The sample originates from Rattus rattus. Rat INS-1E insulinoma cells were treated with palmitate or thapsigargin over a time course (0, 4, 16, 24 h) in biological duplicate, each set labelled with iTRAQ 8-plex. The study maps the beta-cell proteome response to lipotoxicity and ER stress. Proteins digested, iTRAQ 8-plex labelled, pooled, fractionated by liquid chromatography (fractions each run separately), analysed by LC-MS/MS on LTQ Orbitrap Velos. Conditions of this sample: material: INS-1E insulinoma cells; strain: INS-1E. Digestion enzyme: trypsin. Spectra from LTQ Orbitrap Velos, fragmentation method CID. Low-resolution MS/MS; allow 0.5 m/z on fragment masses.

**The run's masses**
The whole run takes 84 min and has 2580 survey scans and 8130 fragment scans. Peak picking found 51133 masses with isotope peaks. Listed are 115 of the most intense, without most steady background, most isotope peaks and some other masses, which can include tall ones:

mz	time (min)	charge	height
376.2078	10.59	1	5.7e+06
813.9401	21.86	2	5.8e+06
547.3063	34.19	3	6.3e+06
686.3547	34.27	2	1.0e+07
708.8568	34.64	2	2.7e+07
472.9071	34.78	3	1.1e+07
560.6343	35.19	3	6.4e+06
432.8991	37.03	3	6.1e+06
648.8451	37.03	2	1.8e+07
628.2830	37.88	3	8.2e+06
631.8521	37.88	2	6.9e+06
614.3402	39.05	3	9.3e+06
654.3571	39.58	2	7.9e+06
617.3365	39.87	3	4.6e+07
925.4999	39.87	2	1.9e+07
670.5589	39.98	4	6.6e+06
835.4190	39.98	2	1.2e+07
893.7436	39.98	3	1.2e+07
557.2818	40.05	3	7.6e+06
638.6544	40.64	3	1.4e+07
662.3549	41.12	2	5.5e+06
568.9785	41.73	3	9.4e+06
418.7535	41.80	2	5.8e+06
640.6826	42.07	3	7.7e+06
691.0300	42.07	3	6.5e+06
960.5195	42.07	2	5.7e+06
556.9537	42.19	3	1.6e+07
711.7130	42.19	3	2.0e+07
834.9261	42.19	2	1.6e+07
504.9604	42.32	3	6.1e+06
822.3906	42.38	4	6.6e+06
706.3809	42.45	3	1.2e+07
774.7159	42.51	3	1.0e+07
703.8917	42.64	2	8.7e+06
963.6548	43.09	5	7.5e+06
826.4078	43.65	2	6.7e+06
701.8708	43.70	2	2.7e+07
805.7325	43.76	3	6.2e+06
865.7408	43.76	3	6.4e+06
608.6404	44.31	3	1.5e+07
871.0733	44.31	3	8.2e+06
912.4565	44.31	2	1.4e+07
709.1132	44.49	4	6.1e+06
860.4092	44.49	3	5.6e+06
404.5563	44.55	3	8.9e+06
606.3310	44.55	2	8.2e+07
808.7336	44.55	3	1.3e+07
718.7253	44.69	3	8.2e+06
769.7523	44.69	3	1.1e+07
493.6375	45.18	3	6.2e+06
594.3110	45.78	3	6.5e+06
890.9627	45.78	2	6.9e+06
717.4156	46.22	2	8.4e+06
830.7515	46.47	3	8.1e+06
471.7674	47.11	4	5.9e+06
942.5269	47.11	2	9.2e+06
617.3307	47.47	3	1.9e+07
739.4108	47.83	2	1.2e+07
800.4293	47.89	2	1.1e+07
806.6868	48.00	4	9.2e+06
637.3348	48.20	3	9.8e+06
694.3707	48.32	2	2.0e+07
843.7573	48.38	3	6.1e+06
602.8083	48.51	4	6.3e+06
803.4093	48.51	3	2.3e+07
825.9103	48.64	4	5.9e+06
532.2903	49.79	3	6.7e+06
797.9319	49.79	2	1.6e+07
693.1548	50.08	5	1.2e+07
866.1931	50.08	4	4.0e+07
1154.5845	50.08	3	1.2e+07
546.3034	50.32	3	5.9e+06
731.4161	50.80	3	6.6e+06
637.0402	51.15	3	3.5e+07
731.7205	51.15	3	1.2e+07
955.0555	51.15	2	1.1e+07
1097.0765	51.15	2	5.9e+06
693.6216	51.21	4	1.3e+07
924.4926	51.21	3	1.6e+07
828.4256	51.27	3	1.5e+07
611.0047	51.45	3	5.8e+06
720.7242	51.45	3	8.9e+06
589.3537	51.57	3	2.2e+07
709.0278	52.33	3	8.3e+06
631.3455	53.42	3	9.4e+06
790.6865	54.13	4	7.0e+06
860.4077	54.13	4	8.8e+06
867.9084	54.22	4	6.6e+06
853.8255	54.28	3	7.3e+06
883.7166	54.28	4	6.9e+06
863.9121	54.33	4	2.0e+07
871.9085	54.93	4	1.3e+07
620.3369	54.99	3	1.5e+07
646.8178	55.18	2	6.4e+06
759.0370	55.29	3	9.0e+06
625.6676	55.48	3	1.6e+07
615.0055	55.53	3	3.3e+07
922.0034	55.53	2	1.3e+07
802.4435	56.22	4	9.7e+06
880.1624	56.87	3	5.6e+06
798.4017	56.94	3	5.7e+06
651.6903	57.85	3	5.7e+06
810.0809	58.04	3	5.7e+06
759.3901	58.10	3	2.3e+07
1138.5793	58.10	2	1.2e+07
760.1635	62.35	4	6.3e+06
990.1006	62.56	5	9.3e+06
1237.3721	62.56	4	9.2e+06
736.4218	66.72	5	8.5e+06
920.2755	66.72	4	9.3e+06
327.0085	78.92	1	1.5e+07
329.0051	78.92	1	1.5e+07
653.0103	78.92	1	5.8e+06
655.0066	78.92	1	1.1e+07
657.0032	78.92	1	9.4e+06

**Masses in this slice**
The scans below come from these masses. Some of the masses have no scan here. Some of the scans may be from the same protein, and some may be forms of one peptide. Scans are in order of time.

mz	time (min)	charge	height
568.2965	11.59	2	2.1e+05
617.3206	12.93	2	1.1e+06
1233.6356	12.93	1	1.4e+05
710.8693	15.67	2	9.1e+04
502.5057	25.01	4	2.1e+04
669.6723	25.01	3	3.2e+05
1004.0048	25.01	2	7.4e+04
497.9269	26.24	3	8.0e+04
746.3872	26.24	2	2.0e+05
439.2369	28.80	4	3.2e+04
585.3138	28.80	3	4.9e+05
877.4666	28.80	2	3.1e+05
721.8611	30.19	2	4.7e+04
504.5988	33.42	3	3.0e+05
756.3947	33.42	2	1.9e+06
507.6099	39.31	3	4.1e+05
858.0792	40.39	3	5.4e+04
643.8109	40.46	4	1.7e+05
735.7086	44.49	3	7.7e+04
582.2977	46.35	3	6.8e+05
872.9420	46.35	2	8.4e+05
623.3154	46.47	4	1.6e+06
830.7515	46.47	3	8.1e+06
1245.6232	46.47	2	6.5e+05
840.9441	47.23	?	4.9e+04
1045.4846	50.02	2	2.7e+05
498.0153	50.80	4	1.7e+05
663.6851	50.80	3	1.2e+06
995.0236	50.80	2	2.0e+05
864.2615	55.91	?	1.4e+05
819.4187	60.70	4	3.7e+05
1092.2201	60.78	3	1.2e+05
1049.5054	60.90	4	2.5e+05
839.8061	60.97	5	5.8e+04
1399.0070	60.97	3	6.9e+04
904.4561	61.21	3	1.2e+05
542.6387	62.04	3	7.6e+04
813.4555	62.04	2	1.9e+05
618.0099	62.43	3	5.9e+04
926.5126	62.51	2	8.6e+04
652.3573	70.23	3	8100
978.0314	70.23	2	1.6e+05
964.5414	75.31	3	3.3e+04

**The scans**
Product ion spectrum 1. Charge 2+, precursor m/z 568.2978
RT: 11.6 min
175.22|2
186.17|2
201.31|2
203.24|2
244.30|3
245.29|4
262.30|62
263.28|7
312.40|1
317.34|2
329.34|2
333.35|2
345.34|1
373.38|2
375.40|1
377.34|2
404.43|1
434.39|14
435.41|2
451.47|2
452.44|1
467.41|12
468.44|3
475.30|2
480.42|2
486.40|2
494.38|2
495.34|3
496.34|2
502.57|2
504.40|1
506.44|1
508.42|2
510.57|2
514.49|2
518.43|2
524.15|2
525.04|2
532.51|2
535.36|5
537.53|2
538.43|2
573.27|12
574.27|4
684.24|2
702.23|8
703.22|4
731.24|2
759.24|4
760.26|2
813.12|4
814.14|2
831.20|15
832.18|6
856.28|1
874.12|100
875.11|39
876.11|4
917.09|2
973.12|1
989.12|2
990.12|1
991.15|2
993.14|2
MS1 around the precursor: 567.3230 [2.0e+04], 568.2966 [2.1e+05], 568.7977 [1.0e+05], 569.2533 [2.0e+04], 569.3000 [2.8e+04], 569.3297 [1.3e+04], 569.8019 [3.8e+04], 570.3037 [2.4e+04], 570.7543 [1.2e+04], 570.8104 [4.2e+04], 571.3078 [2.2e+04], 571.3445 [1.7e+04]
Best hit: (+304.21)-EEPVDSR
ID confidence: probable, 90%
Lower-ranked matches: nothing close
Protein: Methyl-CpG-binding protein 2 (Mecp2, Q00566, Rattus norvegicus)
Fragment matches:
b5: 874.12
y2: 262.30
b5+i: 875.11
b1: 434.39
y5: 573.27
y6: 702.23
a2: 535.36
b4: 759.24
y5+i: 574.27
y6+i: 703.22
y6-H2O: 684.24
b1+i: 435.41
b4+i: 760.26

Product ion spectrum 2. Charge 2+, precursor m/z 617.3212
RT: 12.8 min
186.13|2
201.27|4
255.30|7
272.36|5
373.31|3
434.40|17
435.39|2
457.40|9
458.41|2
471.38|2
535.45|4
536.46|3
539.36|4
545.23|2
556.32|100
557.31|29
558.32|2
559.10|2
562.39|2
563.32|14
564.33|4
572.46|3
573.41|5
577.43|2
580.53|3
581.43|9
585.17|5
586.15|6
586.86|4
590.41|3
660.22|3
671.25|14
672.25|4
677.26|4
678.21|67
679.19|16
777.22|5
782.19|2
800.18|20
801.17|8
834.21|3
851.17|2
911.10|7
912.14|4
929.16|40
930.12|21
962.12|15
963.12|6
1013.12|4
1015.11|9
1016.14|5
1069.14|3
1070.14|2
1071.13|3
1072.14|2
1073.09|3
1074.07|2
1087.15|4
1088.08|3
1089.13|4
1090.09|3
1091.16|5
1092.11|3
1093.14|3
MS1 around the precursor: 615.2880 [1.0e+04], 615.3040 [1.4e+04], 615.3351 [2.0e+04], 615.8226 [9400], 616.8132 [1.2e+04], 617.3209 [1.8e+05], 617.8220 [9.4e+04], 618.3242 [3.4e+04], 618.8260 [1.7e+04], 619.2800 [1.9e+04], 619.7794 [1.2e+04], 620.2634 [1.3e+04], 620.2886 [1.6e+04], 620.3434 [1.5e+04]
Best hit: (+304.21)-EEDVGQPR
ID confidence: confident, 99%
Lower-ranked matches: nothing close
Protein: Diphosphomevalonate decarboxylase (Mvd, Q62967, Rattus norvegicus)
Fragment matches:
y5: 556.32
b3: 678.21
y5+i: 557.31
y7: 800.18
b1: 434.40
b3+i: 679.19
b2: 563.32
y6: 671.25
y4: 457.40
y7+i: 801.17
b4: 777.22
b2+i: 564.33
y6+i: 672.25
b3-H2O: 660.22
b1+i: 435.39
b2-H2O: 545.23
y4+i: 458.41

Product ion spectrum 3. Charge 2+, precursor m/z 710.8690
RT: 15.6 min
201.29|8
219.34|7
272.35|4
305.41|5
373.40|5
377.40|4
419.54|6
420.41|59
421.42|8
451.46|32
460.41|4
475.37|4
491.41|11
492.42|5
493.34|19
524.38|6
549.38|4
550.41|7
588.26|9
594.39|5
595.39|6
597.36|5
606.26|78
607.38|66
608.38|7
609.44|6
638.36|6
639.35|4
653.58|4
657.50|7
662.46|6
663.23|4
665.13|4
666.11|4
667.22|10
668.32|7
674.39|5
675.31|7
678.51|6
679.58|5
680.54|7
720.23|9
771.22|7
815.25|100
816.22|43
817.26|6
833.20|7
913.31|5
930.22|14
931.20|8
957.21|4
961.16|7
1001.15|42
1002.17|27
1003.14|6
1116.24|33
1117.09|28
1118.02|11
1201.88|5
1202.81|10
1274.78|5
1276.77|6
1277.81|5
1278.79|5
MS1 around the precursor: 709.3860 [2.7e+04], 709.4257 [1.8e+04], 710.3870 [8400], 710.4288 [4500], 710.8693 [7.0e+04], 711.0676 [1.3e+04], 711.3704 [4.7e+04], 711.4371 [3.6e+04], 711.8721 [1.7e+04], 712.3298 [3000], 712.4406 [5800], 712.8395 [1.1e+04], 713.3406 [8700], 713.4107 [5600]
Best hit: (+304.21)-DADGGLQSTPR
ID confidence: confident, 99%
Lower-ranked matches: nothing close
Protein: Voltage-gated inwardly rectifying potassium channel KCNH6 (Kcnh6, O54853, Rattus norvegicus)
Fragment matches:
y8: 815.25
b3: 606.26
b1: 420.41
y8+i: 816.22
y10: 1001.15
y10+i: 1002.17
y9: 930.22
b2: 491.41
b5: 720.23
y5 or b3-H2O: 588.26
y9+i: 931.20
b1+i: 421.42
b6: 833.20
b2+i: 492.42
y9-NH3: 913.31

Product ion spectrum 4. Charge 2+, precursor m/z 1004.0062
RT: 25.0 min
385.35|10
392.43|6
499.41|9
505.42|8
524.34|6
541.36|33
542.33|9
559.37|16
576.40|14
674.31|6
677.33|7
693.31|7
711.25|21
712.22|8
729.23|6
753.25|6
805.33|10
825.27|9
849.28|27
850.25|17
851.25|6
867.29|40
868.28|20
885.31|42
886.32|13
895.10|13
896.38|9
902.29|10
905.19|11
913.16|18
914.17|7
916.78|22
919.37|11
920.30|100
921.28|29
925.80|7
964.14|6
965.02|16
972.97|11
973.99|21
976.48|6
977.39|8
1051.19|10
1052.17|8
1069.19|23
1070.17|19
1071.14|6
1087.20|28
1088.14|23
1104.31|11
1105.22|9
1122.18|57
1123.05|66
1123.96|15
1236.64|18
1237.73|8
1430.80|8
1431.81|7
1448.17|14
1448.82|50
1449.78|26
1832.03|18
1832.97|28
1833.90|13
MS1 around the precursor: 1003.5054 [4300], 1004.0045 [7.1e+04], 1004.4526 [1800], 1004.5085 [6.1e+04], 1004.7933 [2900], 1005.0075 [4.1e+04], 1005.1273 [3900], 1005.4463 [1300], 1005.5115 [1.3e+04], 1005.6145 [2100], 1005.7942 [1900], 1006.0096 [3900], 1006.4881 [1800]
Best hit: (+304.21)-SLATQDSDNPDLRDR
ID confidence: confident, 99%
Lower-ranked matches: nothing close
Protein: AP-1 complex subunit beta-1 (Ap1b1, P52303, Rattus norvegicus) (or a close relative)
Fragment matches:
b6: 920.30
b11: 1448.82
y7: 885.31
y4-H2O: 541.36
b6+i: 921.28
b14: 1832.97
b11+i: 1449.78
b9: 1236.64
y4: 559.37
b3: 576.40
b14+i: 1833.90
y7+i: 886.32
b5: 805.33
y4-H2O+i: 542.33
b2: 505.42
b9+i: 1237.73
b11-H2O: 1430.80
b4: 677.33
y5: 674.31
b1: 392.43
y6-H2O: 753.25

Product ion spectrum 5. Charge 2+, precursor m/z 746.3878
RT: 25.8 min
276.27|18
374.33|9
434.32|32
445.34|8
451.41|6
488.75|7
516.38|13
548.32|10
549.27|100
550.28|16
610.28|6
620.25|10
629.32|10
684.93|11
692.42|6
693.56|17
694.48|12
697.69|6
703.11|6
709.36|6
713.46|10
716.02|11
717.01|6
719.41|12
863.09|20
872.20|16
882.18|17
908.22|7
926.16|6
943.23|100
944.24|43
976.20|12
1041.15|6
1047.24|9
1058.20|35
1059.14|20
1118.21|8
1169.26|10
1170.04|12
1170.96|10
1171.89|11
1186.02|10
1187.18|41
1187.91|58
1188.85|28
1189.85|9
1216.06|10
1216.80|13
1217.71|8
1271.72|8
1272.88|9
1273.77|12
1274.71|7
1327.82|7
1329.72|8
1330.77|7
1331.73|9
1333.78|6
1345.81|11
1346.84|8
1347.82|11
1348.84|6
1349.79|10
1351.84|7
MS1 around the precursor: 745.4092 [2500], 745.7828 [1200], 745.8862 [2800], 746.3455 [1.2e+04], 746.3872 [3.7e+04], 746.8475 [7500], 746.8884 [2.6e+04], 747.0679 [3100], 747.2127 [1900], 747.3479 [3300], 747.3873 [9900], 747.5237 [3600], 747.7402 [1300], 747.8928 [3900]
Best hit: (+304.21)-EDAENLAAAQR
ID confidence: confident, 99%
Lower-ranked matches: nothing close
Protein: Brefeldin A-inhibited guanine nucleotide-exchange protein 1 (Arfgef1, D4A631, Rattus norvegicus)
Fragment matches:
y9: 943.23
b2: 549.27
y9+i: 944.24
y10: 1058.20
b1: 434.32
y10+i: 1059.14
b5: 863.09
y8: 872.20
b2+i: 550.28
b6: 976.20
b3: 620.25
y6: 629.32
b7: 1047.24
b8: 1118.21
y9-NH3: 926.16
y10-NH3: 1041.15

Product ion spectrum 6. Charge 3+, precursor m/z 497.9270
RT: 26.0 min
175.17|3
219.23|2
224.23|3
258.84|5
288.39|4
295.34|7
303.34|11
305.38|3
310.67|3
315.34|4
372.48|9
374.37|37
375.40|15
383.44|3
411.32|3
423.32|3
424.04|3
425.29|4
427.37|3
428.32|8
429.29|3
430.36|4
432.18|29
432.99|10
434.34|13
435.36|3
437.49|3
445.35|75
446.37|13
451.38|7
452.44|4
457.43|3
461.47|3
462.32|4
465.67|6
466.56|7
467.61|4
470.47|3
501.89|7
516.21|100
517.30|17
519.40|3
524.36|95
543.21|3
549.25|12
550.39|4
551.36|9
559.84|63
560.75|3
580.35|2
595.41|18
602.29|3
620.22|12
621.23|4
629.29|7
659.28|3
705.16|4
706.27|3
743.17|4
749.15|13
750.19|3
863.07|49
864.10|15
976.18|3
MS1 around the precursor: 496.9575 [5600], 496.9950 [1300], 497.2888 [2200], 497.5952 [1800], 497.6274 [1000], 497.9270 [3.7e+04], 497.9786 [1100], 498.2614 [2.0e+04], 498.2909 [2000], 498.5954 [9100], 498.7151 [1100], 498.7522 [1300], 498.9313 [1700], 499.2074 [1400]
Same neutral mass as scan 5, at another charge and at about the same time. Recurring here: that scan's b1, b2, b3, b5 and y6.
Best hit: (+304.21)-EDAENLAAAQR
ID confidence: confident, 99%
Lower-ranked matches: nothing close
Protein: Brefeldin A-inhibited guanine nucleotide-exchange protein 1 (Arfgef1, D4A631, Rattus norvegicus)
Fragment matches:
y5: 516.21
b7²⁺: 524.36
y4: 445.35
b8²⁺: 559.84
b5: 863.07
y3: 374.37
b5²⁺: 432.18
b9²⁺: 595.41
y5+i: 517.30
b5+i: 864.10
b4: 749.15
b1: 434.34
y4+i: 446.37
b2: 549.25
b3: 620.22
y2: 303.34
y7²⁺: 372.48
y6: 629.29
y5²⁺: 258.84
y6²⁺: 315.34
b2+i: 550.39
b3+i: 621.23
b4+i: 750.19
y1: 175.17
b3-H2O: 602.29
b1+i: 435.36

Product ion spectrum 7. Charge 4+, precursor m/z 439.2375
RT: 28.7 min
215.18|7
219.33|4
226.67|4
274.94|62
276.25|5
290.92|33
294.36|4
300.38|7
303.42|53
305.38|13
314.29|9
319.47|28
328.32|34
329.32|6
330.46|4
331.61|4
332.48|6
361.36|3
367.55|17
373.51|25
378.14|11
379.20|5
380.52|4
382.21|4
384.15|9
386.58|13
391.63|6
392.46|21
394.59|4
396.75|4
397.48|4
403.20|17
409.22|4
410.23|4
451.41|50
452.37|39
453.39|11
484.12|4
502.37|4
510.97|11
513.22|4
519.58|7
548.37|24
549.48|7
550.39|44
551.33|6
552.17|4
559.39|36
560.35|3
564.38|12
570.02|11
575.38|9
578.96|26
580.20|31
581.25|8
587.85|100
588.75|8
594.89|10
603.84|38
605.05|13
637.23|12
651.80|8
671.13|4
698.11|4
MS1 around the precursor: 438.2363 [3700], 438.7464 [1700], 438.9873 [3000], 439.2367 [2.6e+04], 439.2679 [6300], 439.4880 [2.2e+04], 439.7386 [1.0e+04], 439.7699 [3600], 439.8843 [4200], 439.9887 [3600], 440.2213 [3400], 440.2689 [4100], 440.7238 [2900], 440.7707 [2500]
Best hit: (+304.21)-FQGPDN(+0.98)GQGPK(+304.21)
ID confidence: probable, 90%
Lower-ranked matches: (+304.21)-FQGPDNGQ(+0.98)GPK(+304.21) (unlikely, 5%)
The doubt is over which residue is modified.
Protein: Thioredoxin-like protein 1 (Txnl1, Q920J4, Rattus norvegicus)
Fragment matches for the first candidate:
y9²⁺: 587.85
y3²⁺: 303.42
y1: 451.41
b9²⁺: 603.84
y8²⁺: 559.39
b2: 580.20
y2: 548.37
b3: 637.23
y7²⁺: 510.97
b9-H2O²⁺: 594.89
b8²⁺: 575.38
b2+i: 581.25
y10²⁺: 651.80
y2+i: 549.48

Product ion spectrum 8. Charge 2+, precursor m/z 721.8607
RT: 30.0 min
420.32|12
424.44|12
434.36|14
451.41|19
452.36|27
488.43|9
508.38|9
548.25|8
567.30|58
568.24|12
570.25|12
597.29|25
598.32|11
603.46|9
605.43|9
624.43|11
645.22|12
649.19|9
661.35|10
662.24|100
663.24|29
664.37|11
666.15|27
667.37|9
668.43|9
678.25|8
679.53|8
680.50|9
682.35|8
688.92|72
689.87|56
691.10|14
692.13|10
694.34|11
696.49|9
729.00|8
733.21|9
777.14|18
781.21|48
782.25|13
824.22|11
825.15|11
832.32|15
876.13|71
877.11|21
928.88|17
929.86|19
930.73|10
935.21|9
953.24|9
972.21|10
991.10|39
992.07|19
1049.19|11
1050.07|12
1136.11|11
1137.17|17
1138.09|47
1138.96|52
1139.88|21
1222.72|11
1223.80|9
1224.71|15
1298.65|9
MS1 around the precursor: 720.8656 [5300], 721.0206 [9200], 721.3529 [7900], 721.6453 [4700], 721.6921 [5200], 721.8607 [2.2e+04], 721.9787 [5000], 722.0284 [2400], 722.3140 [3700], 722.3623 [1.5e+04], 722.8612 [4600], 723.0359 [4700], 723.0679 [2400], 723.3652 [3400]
Best hit: (+304.21)-FDVDNGTSAGR
ID confidence: confident, 99%
Lower-ranked matches: nothing close
Protein: 3',5'-cyclic-AMP phosphodiesterase 4D (Pde4d, P14270, Rattus norvegicus)
Fragment matches:
y7: 662.24
y9: 876.13
b2: 567.30
b4: 781.21
y10: 991.10
y7+i: 663.24
b3: 666.15
y9+i: 877.11
y10+i: 992.07
y8: 777.14
b4+i: 782.25
b2+i: 568.24
b6-NH3: 935.21
y6: 548.25

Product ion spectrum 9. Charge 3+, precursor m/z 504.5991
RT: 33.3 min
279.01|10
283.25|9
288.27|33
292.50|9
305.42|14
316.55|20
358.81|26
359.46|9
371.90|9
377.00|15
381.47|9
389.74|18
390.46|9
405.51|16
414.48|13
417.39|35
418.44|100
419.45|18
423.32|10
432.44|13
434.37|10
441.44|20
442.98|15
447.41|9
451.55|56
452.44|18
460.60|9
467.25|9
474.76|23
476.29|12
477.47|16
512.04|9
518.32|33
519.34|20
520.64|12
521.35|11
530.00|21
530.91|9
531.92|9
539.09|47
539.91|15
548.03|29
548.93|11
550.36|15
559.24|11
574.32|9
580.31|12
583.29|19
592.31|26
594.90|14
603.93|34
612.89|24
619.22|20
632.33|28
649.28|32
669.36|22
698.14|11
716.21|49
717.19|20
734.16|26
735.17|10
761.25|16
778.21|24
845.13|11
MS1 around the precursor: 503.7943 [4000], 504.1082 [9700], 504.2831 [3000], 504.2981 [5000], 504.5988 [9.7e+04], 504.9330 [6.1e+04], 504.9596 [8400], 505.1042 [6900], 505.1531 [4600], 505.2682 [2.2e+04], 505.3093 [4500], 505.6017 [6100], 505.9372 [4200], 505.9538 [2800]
Best hit: (+304.21)-LSSGEDTTELR
ID confidence: confident, 99%
Lower-ranked matches: nothing close
Protein: RNA binding motif protein 27 (Rbm27, A0ABK0L4J7, Rattus norvegicus)
Fragment matches:
b1: 418.44
y3: 417.39
b9-H2O²⁺: 603.93
y2: 288.27
y4: 518.32
b4: 649.28
b3: 592.31
b9²⁺: 612.89
b10²⁺: 669.36
y5: 619.22
b1+i: 419.45
b5²⁺: 389.74
y7²⁺: 432.44
y8²⁺: 460.60
b6²⁺: 447.41
b3-H2O: 574.32

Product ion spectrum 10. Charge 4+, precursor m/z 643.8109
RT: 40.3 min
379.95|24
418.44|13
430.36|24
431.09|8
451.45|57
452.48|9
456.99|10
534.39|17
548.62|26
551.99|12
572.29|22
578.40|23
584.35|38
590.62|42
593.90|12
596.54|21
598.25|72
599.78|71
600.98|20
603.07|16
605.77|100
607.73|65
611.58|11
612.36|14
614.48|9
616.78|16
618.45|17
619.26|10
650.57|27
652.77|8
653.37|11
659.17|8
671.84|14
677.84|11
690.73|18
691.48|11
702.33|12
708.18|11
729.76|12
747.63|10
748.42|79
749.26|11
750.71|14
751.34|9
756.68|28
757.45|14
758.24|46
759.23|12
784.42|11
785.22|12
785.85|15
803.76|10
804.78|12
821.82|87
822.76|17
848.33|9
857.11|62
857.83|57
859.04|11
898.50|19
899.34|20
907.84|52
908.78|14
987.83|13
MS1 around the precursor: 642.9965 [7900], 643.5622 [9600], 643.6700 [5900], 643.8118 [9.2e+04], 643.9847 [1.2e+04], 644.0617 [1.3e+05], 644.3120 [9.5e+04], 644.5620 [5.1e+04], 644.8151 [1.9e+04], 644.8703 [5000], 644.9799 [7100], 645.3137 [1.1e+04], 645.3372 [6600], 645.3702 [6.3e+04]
Best hit: (+304.21)-LAEQAERYDDM(+15.99)ATC(+57.02)M(+15.99)K(+304.21)
ID confidence: confident, 99%
Lower-ranked matches: nothing close
Protein: 14-3-3 protein theta (Ywhaq, P68255, Rattus norvegicus)
Fragment matches:
b11²⁺: 821.82
b10²⁺: 748.42
y2: 598.25
b12²⁺: 857.11
y1: 451.45
b13²⁺: 907.84
y3: 758.24
b9²⁺: 690.73
b14²⁺: 987.83
y3+i: 759.23
y1+i: 452.48

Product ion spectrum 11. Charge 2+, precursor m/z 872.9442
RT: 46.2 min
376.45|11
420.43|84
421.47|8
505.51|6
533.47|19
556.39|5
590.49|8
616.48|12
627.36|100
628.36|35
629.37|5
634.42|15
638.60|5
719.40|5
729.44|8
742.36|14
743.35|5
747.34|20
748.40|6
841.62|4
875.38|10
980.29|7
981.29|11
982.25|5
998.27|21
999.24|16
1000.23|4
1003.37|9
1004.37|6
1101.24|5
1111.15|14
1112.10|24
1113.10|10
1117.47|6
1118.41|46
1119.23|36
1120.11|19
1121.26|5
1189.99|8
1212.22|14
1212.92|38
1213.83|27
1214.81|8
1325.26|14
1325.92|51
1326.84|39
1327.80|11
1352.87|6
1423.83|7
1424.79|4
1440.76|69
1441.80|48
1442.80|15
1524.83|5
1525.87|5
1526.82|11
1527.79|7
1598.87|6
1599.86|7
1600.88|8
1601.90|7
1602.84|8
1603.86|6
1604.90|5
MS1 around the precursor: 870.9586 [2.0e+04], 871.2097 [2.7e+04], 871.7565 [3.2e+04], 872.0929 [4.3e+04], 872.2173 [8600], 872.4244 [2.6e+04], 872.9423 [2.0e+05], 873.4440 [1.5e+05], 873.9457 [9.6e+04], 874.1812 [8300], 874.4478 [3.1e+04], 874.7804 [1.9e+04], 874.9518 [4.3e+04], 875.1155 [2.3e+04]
Best hit: (+304.21)-DITLQQDAYW(+31.99)R
ID confidence: probable, 90%
Lower-ranked matches: nothing close
Protein: Microtubule-associated protein 1A (Map1a, P34926, Rattus norvegicus)
Fragment matches:
y4: 627.36
b1: 420.43
y10: 1325.92
b7: 1118.41
y10+i: 1326.84
y9: 1212.92
b7+i: 1119.23
y4+i: 628.36
y9+i: 1213.83
y7: 998.27
b4: 747.34
b2: 533.47
y7+i: 999.24
b3: 634.42
y5: 742.36
b3-H2O: 616.48
b5: 875.38
b6: 1003.37
b1+i: 421.47
b4-H2O: 729.44
b6+i: 1004.37
b4+i: 748.40
b9: 1352.87
a2: 505.51
y3: 556.39
y5+i: 743.35
a4: 719.40

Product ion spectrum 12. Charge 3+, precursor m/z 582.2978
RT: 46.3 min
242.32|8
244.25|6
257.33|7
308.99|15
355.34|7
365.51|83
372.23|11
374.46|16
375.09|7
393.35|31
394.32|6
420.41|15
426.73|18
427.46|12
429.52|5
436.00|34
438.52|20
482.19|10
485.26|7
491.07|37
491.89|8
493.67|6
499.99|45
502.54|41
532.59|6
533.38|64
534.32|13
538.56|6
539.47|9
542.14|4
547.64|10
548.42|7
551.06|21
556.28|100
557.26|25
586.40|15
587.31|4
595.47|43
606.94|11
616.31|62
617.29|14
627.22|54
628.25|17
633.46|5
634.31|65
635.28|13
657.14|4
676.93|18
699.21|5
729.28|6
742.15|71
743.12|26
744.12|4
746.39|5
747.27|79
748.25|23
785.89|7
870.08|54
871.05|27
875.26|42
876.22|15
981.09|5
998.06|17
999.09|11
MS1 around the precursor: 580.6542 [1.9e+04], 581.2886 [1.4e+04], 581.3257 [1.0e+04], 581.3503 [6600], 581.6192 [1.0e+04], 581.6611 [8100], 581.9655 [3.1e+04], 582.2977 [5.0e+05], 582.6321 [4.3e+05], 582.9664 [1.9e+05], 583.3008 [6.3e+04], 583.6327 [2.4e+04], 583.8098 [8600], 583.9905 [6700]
Same neutral mass as scan 11, at another charge and at about the same time. The peaks in common include scan 11's b2, b3, b4, b5, y4 and y5.
Best hit: (+304.21)-DITLQQDAYW(+31.99)R
ID confidence: probable, 90%
Lower-ranked matches: nothing close
Protein: Microtubule-associated protein 1A (Map1a, P34926, Rattus norvegicus)
Fragment matches:
y3 or y8²⁺: 556.28
b4: 747.27
y5: 742.15
b3: 634.31
b2: 533.38
b3-H2O: 616.31
y6: 870.08
y4: 627.22
y7²⁺: 499.99
b8²⁺: 595.47
b5: 875.26
b6²⁺: 502.54
y6²⁺: 436.00
y2: 393.35
y6+i: 871.05
y5+i: 743.12
b4+i: 748.25
b5²⁺: 438.52
y6-H2O²⁺: 426.73
b9²⁺: 676.93
y4+i: 628.25
b8-H2O²⁺: 586.40
b5+i: 876.22
b3-H2O+i: 617.29
b3+i: 635.28
b2+i: 534.32
y9²⁺: 606.94
b10²⁺: 785.89
y2-H2O: 375.09
y2+i: 394.32

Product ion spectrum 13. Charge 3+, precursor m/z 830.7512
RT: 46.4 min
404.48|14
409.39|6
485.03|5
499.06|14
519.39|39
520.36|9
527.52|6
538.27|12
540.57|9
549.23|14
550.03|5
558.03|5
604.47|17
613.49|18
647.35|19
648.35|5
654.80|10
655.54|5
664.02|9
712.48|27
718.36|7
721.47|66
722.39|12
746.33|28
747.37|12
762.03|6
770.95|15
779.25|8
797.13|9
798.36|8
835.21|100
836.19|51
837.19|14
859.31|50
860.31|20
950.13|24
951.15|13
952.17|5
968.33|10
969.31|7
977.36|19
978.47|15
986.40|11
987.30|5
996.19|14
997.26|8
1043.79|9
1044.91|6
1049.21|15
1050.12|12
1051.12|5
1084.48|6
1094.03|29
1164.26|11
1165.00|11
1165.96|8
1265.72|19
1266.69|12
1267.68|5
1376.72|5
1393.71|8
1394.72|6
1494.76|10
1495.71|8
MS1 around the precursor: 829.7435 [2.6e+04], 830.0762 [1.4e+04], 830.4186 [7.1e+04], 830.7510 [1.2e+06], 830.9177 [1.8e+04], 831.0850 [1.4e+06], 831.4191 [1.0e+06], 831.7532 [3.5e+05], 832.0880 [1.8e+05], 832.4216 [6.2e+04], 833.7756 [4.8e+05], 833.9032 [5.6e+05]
Best hit: (+304.21)-VDQVLHTQTDVDPAEEYAR
ID confidence: confident, 99%
Lower-ranked matches: nothing close
Protein: Thimet oligopeptidase (Thop1, P24155, Rattus norvegicus)
Fragment matches:
y7: 835.21
b10²⁺: 721.47
y7+i: 836.19
b5: 859.31
b2: 519.39
b4: 746.33
b10-H2O²⁺: 712.48
y8: 950.13
b5+i: 860.31
b15²⁺ or y17-H2O²⁺: 977.36
b3: 647.35
b8²⁺: 613.49
b11²⁺: 770.95
y9: 1049.21
b7²⁺: 549.23
y8+i: 951.15
b4+i: 747.37
y9+i: 1050.12
y4: 538.27
y10: 1164.26
y17²⁺: 986.40
b9-H2O²⁺: 654.80
y18²⁺: 1043.79
b9²⁺: 664.02
b2+i: 520.36
y12: 1393.71
a4: 718.36
y12+i: 1394.72
b3+i: 648.35

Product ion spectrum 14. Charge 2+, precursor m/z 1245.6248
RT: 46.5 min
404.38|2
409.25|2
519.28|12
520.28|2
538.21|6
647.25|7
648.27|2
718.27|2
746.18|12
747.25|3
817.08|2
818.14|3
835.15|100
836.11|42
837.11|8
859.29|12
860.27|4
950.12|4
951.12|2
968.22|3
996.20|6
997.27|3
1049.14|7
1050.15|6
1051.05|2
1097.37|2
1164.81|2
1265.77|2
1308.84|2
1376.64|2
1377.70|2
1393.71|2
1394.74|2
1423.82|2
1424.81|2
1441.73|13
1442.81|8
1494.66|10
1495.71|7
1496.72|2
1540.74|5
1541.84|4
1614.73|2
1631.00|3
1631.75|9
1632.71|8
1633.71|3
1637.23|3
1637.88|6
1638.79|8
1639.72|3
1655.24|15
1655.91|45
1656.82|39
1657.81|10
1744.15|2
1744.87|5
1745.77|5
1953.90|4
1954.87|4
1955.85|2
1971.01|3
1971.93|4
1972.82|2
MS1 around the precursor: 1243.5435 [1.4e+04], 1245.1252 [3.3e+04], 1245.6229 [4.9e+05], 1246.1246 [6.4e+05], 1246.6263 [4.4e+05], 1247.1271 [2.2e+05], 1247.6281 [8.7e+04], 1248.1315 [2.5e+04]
The same neutral mass as scan 13, at another charge and at about the same time. The peaks in common include that scan's b2, b3, b4, b5, y4, y7 and y12.
Best hit: (+304.21)-VDQVLHTQTDVDPAEEYAR
ID confidence: confident, 99%
Lower-ranked matches: nothing close
Protein: Thimet oligopeptidase (Thop1, P24155, Rattus norvegicus)
Fragment matches:
y7: 835.15
b12: 1655.91
y7+i: 836.11
b12+i: 1656.82
b10: 1441.73
b4: 746.18
b5: 859.29
b2: 519.28
y13: 1494.66
y14: 1631.75
y14+i: 1632.71
b10+i: 1442.81
b12-NH3: 1638.79
y13+i: 1495.71
b3: 647.25
b12-H2O: 1637.88
y4: 538.21
y15: 1744.87
y15+i: 1745.77
b11: 1540.74
y17: 1971.93
b11+i: 1541.84
b5+i: 860.27
y17-H2O: 1953.90
b4+i: 747.25
b12-NH3+i: 1639.72
y12-NH3: 1376.64
b1: 404.38
a4: 718.27
y12-NH3+i: 1377.70
y12: 1393.71
y17+i: 1972.82
y3: 409.25
y14-NH3: 1614.73
y12+i: 1394.74
b10-H2O: 1423.82
b3+i: 648.27

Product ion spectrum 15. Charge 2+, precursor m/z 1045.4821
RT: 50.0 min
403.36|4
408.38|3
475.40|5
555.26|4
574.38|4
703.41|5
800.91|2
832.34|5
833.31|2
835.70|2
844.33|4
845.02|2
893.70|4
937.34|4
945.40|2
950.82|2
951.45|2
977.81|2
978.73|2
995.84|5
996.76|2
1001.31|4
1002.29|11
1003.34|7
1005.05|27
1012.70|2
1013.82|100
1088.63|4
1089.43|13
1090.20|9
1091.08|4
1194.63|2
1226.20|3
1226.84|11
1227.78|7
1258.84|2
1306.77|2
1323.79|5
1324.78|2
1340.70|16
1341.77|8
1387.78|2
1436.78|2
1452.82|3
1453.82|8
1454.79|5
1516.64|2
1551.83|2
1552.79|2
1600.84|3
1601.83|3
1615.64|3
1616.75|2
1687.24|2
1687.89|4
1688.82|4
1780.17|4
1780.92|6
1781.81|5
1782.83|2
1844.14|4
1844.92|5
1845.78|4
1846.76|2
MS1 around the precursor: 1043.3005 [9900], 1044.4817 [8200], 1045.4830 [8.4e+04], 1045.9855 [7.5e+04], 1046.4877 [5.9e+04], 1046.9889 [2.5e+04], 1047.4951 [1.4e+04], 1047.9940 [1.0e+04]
Best hit: (+42.01)-M(+15.99)NVSFLNHSGLEEVGGDAR
ID confidence: confident, 99%
Lower-ranked matches: nothing close
Protein: Reprimo-like (Rprml, A0ABK0LLE9, Rattus norvegicus)
Fragment matches:
y13: 1340.70
y11: 1089.43
y12: 1226.84
y10: 1002.29
y13+i: 1341.77
y14: 1453.82
y10+i: 1003.34
y12+i: 1227.78
y8: 832.34
y13-NH3: 1323.79
y7: 703.41
y14+i: 1454.79
y5: 475.40
y6: 574.38
b9: 1088.63
b3: 403.36
y16: 1687.89
y16+i: 1688.82
y15: 1600.84
b14: 1615.64
y15+i: 1601.83
b14+i: 1616.75
y13-NH3+i: 1324.78
y8+i: 833.31
b13: 1516.64
b12: 1387.78
y9: 945.40
y14-NH3: 1436.78
b11: 1258.84

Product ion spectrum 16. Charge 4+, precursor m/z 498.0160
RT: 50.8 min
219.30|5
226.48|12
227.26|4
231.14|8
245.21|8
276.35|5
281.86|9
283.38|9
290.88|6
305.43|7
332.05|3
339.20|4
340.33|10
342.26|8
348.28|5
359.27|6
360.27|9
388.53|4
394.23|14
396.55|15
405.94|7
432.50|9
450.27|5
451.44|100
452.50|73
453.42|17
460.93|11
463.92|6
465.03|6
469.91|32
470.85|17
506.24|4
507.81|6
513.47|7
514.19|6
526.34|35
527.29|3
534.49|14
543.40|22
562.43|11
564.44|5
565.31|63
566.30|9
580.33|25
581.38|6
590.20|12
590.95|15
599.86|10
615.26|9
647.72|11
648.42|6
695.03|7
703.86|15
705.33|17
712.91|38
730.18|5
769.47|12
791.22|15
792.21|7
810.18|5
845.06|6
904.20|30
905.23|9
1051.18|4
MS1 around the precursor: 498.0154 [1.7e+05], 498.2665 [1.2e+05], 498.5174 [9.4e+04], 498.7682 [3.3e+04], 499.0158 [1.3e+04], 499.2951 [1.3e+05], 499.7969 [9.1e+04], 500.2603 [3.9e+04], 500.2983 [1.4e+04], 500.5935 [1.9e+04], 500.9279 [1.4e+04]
Best hit: (+304.21)-M(+15.99)LPELFQDDEK(+304.21)
ID confidence: confident, 99%
Lower-ranked matches: nothing close
Protein: Unconventional myosin-Va (Myo5a, Q9QYF3, Rattus norvegicus)
Fragment matches:
y1: 451.44
b2: 565.31
y9²⁺: 712.91
b6²⁺: 526.34
y5²⁺: 469.91
y2: 580.33
y6²⁺: 543.40
b9²⁺: 705.33
b4: 791.22
y9-H2O²⁺: 703.86
y6-H2O²⁺: 534.49
y10²⁺: 769.47
y1²⁺ or b1²⁺: 226.48
b7²⁺: 590.20
y5-H2O²⁺: 460.93
b8²⁺: 647.72
y7²⁺: 599.86
b2+i: 566.30
b2²⁺: 283.38
b4+i: 792.21
y2²⁺: 290.88
y3²⁺: 348.28

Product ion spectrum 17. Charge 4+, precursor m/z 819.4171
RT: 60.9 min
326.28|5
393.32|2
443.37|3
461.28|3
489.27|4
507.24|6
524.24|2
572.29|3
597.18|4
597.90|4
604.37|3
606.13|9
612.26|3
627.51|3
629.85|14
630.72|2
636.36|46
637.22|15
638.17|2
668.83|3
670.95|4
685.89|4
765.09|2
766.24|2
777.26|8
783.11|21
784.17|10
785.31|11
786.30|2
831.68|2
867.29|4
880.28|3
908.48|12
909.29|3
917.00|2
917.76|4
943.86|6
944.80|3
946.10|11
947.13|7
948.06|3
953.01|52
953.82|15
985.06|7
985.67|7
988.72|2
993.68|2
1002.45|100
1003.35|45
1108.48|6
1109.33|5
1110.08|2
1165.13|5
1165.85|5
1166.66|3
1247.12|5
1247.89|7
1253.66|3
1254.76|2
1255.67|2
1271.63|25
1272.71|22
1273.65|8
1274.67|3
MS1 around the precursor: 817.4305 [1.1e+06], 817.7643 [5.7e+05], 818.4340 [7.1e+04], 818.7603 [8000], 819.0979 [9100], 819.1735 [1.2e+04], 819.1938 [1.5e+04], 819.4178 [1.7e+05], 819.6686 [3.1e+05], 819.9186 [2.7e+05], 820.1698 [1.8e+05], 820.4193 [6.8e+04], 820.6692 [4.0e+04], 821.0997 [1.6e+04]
Best hit: (+304.21)-ELDK(+304.21)VFNDYTAVPDLYFENAM(+15.99)R
ID confidence: confident, 99%
Lower-ranked matches: nothing close
Protein: Endothelin-converting enzyme 1 (Ece1, P42893, Rattus norvegicus)
Fragment matches:
b12²⁺: 1002.45
b11²⁺: 953.01
y5: 636.36
y10: 1271.63
y10+i: 1272.71
y6: 783.11
y5+i: 637.22
b10-H2O²⁺: 908.48
b8²⁺: 785.31
y6+i: 784.17
y4: 507.24
b15²⁺: 1165.13
y11²⁺: 685.89
y4-H2O: 489.27
y10-H2O: 1253.66
y10-H2O+i: 1254.76
y3: 393.32

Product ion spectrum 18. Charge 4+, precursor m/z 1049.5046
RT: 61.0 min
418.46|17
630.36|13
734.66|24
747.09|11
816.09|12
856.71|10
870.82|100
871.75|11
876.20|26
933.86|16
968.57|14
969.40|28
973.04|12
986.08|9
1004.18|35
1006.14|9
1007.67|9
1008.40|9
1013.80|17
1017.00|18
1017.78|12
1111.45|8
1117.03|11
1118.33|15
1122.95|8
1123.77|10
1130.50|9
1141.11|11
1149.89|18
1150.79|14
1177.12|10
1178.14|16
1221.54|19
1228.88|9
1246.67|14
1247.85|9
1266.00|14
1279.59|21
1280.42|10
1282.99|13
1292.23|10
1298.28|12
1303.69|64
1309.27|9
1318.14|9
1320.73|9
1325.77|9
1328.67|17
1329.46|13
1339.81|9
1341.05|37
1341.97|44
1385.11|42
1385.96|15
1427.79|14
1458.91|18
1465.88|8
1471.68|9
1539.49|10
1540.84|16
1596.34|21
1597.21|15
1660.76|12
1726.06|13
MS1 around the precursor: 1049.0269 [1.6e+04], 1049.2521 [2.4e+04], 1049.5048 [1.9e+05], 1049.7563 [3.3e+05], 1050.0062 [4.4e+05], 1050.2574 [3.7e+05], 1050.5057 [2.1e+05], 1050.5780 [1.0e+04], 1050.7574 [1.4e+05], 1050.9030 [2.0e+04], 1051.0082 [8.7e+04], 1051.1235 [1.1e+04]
Best hit: (+304.21)-NTLQADAAHLESGQPVQC(+57.02)ESDVIM(+15.99)YIQEC(+57.02)EGLIR
ID confidence: probable, 90%
Lower-ranked matches: nothing close
Protein: Microtubule-actin cross-linking factor 1 (Macf1, D3ZHV2, Rattus norvegicus)
Fragment matches:
b14²⁺: 870.82
b23²⁺: 1385.11
y8: 1004.18
y7: 876.20
b11²⁺: 734.66
b26²⁺: 1596.34
y6: 747.09
b25²⁺: 1539.49
y21²⁺: 1292.23
y22²⁺: 1320.73

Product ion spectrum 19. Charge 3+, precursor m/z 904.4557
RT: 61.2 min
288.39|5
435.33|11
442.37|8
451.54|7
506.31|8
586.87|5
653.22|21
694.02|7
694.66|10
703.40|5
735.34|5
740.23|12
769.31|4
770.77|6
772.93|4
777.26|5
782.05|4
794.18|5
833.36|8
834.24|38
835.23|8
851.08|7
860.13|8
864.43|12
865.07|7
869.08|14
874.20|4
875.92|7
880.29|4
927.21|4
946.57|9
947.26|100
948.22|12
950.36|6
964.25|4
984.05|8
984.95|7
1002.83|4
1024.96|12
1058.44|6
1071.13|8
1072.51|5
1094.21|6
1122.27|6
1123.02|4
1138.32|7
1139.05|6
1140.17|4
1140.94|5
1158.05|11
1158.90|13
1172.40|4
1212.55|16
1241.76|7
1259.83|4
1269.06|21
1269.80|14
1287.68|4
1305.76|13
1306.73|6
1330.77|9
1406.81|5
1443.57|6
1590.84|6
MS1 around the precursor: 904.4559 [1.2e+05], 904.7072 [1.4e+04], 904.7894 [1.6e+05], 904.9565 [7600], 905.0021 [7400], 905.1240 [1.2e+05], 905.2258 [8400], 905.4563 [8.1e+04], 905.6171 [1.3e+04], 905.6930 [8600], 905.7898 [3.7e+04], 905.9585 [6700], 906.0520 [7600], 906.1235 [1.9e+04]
Best hit: (+304.21)-ETVTVLPGASFFSSDESFAM(+15.99)IR
ID confidence: confident, 99%
Lower-ranked matches: nothing close
Protein: Succinyl-CoA:3-ketoacid coenzyme A transferase 1, mitochondrial (Oxct1, B2GV06, Rattus norvegicus)
Fragment matches:
b6: 947.26
b5 or y15²⁺: 834.24
b21²⁺: 1269.06
y5 or y11²⁺: 653.22
b20²⁺: 1212.55
y7: 869.08
b6+i: 948.22
b14²⁺: 864.43
y6: 740.23
y7²⁺ or y3: 435.33
y10: 1158.05
b11-H2O²⁺: 694.66
y4: 506.31
y8: 984.05
y9: 1071.13
b19²⁺: 1139.05
b12²⁺: 777.26
b4: 735.34
b9: 1172.40

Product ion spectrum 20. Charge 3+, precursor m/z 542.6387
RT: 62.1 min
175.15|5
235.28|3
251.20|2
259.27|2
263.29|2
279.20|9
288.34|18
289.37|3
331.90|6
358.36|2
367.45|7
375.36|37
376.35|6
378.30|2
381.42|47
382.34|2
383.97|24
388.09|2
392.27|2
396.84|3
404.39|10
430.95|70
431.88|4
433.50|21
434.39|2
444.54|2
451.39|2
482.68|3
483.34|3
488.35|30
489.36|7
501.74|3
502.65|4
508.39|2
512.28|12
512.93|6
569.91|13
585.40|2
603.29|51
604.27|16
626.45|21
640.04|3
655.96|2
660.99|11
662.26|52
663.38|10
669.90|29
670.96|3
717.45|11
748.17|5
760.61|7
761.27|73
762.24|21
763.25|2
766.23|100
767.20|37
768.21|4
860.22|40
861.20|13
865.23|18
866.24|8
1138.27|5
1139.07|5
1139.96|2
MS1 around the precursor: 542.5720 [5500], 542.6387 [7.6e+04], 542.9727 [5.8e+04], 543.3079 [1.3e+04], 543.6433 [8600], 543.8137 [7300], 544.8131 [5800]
Best hit: (+304.21)-VEEVVYDLSIR
ID confidence: confident, 99%
Lower-ranked matches: nothing close
Protein: Translin (Tsn, E9PT79, Rattus norvegicus)
Fragment matches:
y6: 766.23
b4: 761.27
b5²⁺: 430.95
b3: 662.26
y5: 603.29
b4²⁺: 381.42
b5: 860.22
y6+i: 767.20
y3: 375.36
y4: 488.35
b9²⁺: 669.90
y6²⁺: 383.97
b4+i: 762.24
b8²⁺: 626.45
y7²⁺: 433.50
y7: 865.23
y2: 288.34
y5+i: 604.27
b5+i: 861.20
b7²⁺: 569.91
b6²⁺: 512.28
b9-H2O²⁺: 660.99
b10-H2O²⁺: 717.45
b1: 404.39
b3+i: 663.38
y7+i: 866.24
y4+i: 489.36
y1: 175.15
y8²⁺: 482.68

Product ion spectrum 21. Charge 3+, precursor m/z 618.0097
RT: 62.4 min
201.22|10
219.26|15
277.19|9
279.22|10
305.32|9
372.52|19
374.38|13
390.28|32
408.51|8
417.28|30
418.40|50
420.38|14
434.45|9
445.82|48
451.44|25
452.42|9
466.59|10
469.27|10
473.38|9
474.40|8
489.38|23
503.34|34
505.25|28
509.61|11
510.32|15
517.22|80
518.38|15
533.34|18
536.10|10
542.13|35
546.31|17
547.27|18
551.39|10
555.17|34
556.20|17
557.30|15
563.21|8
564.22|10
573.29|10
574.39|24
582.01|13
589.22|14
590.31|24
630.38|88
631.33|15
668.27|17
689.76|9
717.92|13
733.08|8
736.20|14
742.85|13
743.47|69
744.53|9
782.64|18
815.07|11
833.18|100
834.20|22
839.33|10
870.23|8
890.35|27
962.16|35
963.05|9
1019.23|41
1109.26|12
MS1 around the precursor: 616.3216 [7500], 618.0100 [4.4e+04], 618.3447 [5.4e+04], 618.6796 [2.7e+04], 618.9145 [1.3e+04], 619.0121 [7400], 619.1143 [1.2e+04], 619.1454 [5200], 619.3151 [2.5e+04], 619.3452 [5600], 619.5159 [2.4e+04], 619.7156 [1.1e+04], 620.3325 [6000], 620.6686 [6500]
Best hit: (+304.21)-LVILM(+15.99)EPFDDALR
ID confidence: confident, 99%
Lower-ranked matches: nothing close
Protein: Long-chain-fatty-acid--CoA ligase 6 (Acsl6, P33124, Rattus norvegicus)
Fragment matches:
y7: 833.18
b3: 630.38
b2: 517.22
b4: 743.47
b5²⁺: 445.82
b6: 1019.23
y8: 962.16
y9²⁺: 555.17
a1: 390.28
y7²⁺: 417.28
b5: 890.35
y7+i: 834.20
b11²⁺: 782.64
y11²⁺: 668.27
b2+i: 518.38
b3+i: 631.33
b6²⁺: 510.32
y5: 589.22
y6: 736.20
y12²⁺: 717.92
y9: 1109.26
b12²⁺: 839.33
b9²⁺: 689.76
y8+i: 963.05
b4+i: 744.53

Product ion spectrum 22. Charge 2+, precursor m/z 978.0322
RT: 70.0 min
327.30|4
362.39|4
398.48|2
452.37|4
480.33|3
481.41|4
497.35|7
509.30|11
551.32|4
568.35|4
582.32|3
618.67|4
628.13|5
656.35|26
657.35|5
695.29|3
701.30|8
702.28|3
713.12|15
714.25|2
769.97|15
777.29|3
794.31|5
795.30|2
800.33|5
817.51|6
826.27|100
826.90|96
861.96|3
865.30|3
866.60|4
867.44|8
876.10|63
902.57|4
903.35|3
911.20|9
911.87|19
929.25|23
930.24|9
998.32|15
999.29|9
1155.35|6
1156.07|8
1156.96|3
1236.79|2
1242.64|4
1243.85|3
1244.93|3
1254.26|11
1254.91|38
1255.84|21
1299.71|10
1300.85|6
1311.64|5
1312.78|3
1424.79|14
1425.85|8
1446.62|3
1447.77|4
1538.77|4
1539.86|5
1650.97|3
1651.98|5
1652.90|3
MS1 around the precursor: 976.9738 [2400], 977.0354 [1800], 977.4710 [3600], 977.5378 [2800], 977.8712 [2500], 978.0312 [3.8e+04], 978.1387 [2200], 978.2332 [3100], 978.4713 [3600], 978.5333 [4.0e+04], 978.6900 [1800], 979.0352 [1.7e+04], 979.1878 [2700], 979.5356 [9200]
Best hit: (+304.21)-GFFGPFPTVGLNLVAD
ID confidence: confident, 99%
Lower-ranked matches: nothing close
Protein: Regulated endocrine-specific protein 18 (Resp18, P47940, Rattus norvegicus)
Fragment matches:
b9: 1254.91
b3: 656.35
b9+i: 1255.84
b4: 713.12
y10: 998.32
b11: 1424.79
b2: 509.30
y13: 1299.71
y10+i: 999.29
b11+i: 1425.85
y7: 701.30
y13+i: 1300.85
b13: 1651.98
b10: 1311.64
y8: 800.33
b3+i: 657.35
y12: 1242.64
b12: 1538.77
a2: 481.41
y14+i: 1447.77
b1: 362.39
b13+i: 1652.90
y14: 1446.62
b4-H2O: 695.29
b10+i: 1312.78
y7+i: 702.28
b4+i: 714.25
b9-H2O: 1236.79

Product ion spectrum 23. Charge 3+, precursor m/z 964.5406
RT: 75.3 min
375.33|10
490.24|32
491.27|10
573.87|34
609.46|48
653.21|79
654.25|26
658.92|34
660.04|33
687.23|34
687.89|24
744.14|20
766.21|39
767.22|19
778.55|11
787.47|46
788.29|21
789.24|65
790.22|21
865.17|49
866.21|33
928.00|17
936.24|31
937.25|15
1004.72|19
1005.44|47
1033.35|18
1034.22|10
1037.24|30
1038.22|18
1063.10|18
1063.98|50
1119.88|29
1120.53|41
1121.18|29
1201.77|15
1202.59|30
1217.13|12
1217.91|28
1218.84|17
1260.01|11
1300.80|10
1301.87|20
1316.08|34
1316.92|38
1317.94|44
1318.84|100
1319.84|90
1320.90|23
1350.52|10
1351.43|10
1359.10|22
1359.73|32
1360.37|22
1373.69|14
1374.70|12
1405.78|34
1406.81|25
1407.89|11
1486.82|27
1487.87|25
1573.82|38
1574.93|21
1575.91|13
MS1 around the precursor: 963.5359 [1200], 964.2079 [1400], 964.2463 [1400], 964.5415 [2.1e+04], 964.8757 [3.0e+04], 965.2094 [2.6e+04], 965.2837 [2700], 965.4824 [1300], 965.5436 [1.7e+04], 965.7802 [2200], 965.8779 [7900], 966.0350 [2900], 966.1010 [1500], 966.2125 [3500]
Best hit: (+304.21)-ELLEPM(+15.99)LAVGLSPALTAVLYDLSR
ID confidence: confident, 99%
Lower-ranked matches: nothing close
Protein: Serine/threonine-protein kinase mTOR (Mtor, P42346, Rattus norvegicus)
Fragment matches:
y5: 653.21
b4: 789.24
b18²⁺: 1063.98
y7: 865.17
b12²⁺: 787.47
b19²⁺: 1120.53
y6: 766.21
b12: 1573.82
y13: 1405.78
b22²⁺: 1316.08
y7+i: 866.21
y4: 490.24
b23²⁺: 1359.73
y8: 936.24
y9: 1037.24
b11: 1486.82
y5+i: 654.25
b11+i: 1487.87
y13+i: 1406.81
b4+i: 790.22
b12+i: 1574.93
y6+i: 767.22
b6: 1033.35
y9+i: 1038.22
b15²⁺: 928.00
b20²⁺: 1201.77
y8+i: 937.25
b10: 1373.69
b10+i: 1374.70
b12-H2O²⁺: 778.55
y4+i: 491.27
y3: 375.33
b6+i: 1034.22

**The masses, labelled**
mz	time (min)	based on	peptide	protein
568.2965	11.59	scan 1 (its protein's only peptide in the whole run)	(+304.21)-EEPVDSR	Mecp2 (rests on one peptide)
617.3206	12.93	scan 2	(+304.21)-EEDVGQPR	Mvd
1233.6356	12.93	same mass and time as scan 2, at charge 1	(+304.21)-EEDVGQPR	Mvd
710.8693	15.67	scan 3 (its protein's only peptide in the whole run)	(+304.21)-DADGGLQSTPR	Kcnh6 (rests on one peptide)
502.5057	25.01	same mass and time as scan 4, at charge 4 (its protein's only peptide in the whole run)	(+304.21)-SLATQDSDNPDLRDR	Ap1b1 (or a close relative) (rests on one peptide)
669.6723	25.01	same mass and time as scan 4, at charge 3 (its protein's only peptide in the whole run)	(+304.21)-SLATQDSDNPDLRDR	Ap1b1 (or a close relative) (rests on one peptide)
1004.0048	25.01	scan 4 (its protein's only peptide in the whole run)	(+304.21)-SLATQDSDNPDLRDR	Ap1b1 (or a close relative) (rests on one peptide)
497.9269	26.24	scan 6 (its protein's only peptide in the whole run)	(+304.21)-EDAENLAAAQR	Arfgef1 (rests on one peptide)
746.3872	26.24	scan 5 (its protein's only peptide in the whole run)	(+304.21)-EDAENLAAAQR	Arfgef1 (rests on one peptide)
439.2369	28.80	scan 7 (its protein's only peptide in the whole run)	(+304.21)-FQGPDN(+0.98)GQGPK(+304.21) (site uncertain)	Txnl1 (rests on one peptide)
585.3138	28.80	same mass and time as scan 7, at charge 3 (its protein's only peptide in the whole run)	(+304.21)-FQGPDN(+0.98)GQGPK(+304.21) (site uncertain)	Txnl1 (rests on one peptide)
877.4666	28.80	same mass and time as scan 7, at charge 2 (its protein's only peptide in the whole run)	(+304.21)-FQGPDN(+0.98)GQGPK(+304.21) (site uncertain)	Txnl1 (rests on one peptide)
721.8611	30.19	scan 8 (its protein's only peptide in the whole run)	(+304.21)-FDVDNGTSAGR	Pde4d (rests on one peptide)
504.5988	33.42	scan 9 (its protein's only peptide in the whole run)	(+304.21)-LSSGEDTTELR	Rbm27 (rests on one peptide)
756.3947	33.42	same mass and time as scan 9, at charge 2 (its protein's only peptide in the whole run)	(+304.21)-LSSGEDTTELR	Rbm27 (rests on one peptide)
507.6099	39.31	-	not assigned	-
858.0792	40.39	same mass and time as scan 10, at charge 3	(+304.21)-LAEQAERYDDM(+15.99)ATC(+57.02)M(+15.99)K(+304.21)	Ywhaq
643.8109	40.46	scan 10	(+304.21)-LAEQAERYDDM(+15.99)ATC(+57.02)M(+15.99)K(+304.21)	Ywhaq
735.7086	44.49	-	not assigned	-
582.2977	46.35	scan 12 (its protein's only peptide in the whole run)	(+304.21)-DITLQQDAYW(+31.99)R	Map1a (rests on one peptide)
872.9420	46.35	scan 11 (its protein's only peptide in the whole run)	(+304.21)-DITLQQDAYW(+31.99)R	Map1a (rests on one peptide)
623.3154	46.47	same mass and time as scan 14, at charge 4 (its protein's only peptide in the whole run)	(+304.21)-VDQVLHTQTDVDPAEEYAR	Thop1 (rests on one peptide)
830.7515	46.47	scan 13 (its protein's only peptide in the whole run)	(+304.21)-VDQVLHTQTDVDPAEEYAR	Thop1 (rests on one peptide)
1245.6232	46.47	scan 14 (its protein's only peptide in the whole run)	(+304.21)-VDQVLHTQTDVDPAEEYAR	Thop1 (rests on one peptide)
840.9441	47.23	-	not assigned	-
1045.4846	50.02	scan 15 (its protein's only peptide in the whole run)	(+42.01)-M(+15.99)NVSFLNHSGLEEVGGDAR	Rprml (rests on one peptide)
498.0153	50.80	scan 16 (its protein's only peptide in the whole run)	(+304.21)-M(+15.99)LPELFQDDEK(+304.21)	Myo5a (rests on one peptide)
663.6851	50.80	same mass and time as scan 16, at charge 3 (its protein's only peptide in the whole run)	(+304.21)-M(+15.99)LPELFQDDEK(+304.21)	Myo5a (rests on one peptide)
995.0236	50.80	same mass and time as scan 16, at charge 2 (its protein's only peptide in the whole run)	(+304.21)-M(+15.99)LPELFQDDEK(+304.21)	Myo5a (rests on one peptide)
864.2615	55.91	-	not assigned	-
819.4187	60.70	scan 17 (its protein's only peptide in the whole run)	(+304.21)-ELDK(+304.21)VFNDYTAVPDLYFENAM(+15.99)R	Ece1 (rests on one peptide)
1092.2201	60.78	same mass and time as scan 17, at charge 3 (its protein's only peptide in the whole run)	(+304.21)-ELDK(+304.21)VFNDYTAVPDLYFENAM(+15.99)R	Ece1 (rests on one peptide)
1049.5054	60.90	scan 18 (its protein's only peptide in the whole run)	(+304.21)-NTLQADAAHLESGQPVQC(+57.02)ESDVIM(+15.99)YIQEC(+57.02)EGLIR	Macf1 (rests on one peptide)
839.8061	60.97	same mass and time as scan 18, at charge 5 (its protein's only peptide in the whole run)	(+304.21)-NTLQADAAHLESGQPVQC(+57.02)ESDVIM(+15.99)YIQEC(+57.02)EGLIR	Macf1 (rests on one peptide)
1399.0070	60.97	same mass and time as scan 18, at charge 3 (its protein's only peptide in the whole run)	(+304.21)-NTLQADAAHLESGQPVQC(+57.02)ESDVIM(+15.99)YIQEC(+57.02)EGLIR	Macf1 (rests on one peptide)
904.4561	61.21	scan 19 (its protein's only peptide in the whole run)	(+304.21)-ETVTVLPGASFFSSDESFAM(+15.99)IR	Oxct1 (rests on one peptide)
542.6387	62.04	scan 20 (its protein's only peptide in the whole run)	(+304.21)-VEEVVYDLSIR	Tsn (rests on one peptide)
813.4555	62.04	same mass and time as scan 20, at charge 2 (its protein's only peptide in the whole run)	(+304.21)-VEEVVYDLSIR	Tsn (rests on one peptide)
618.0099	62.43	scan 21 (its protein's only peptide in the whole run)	(+304.21)-LVILM(+15.99)EPFDDALR	Acsl6 (rests on one peptide)
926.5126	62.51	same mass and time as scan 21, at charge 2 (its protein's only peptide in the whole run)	(+304.21)-LVILM(+15.99)EPFDDALR	Acsl6 (rests on one peptide)
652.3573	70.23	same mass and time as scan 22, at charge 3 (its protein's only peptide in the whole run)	(+304.21)-GFFGPFPTVGLNLVAD	Resp18 (rests on one peptide)
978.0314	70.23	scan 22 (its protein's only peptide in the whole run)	(+304.21)-GFFGPFPTVGLNLVAD	Resp18 (rests on one peptide)
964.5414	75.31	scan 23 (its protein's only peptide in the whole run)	(+304.21)-ELLEPM(+15.99)LAVGLSPALTAVLYDLSR	Mtor (rests on one peptide)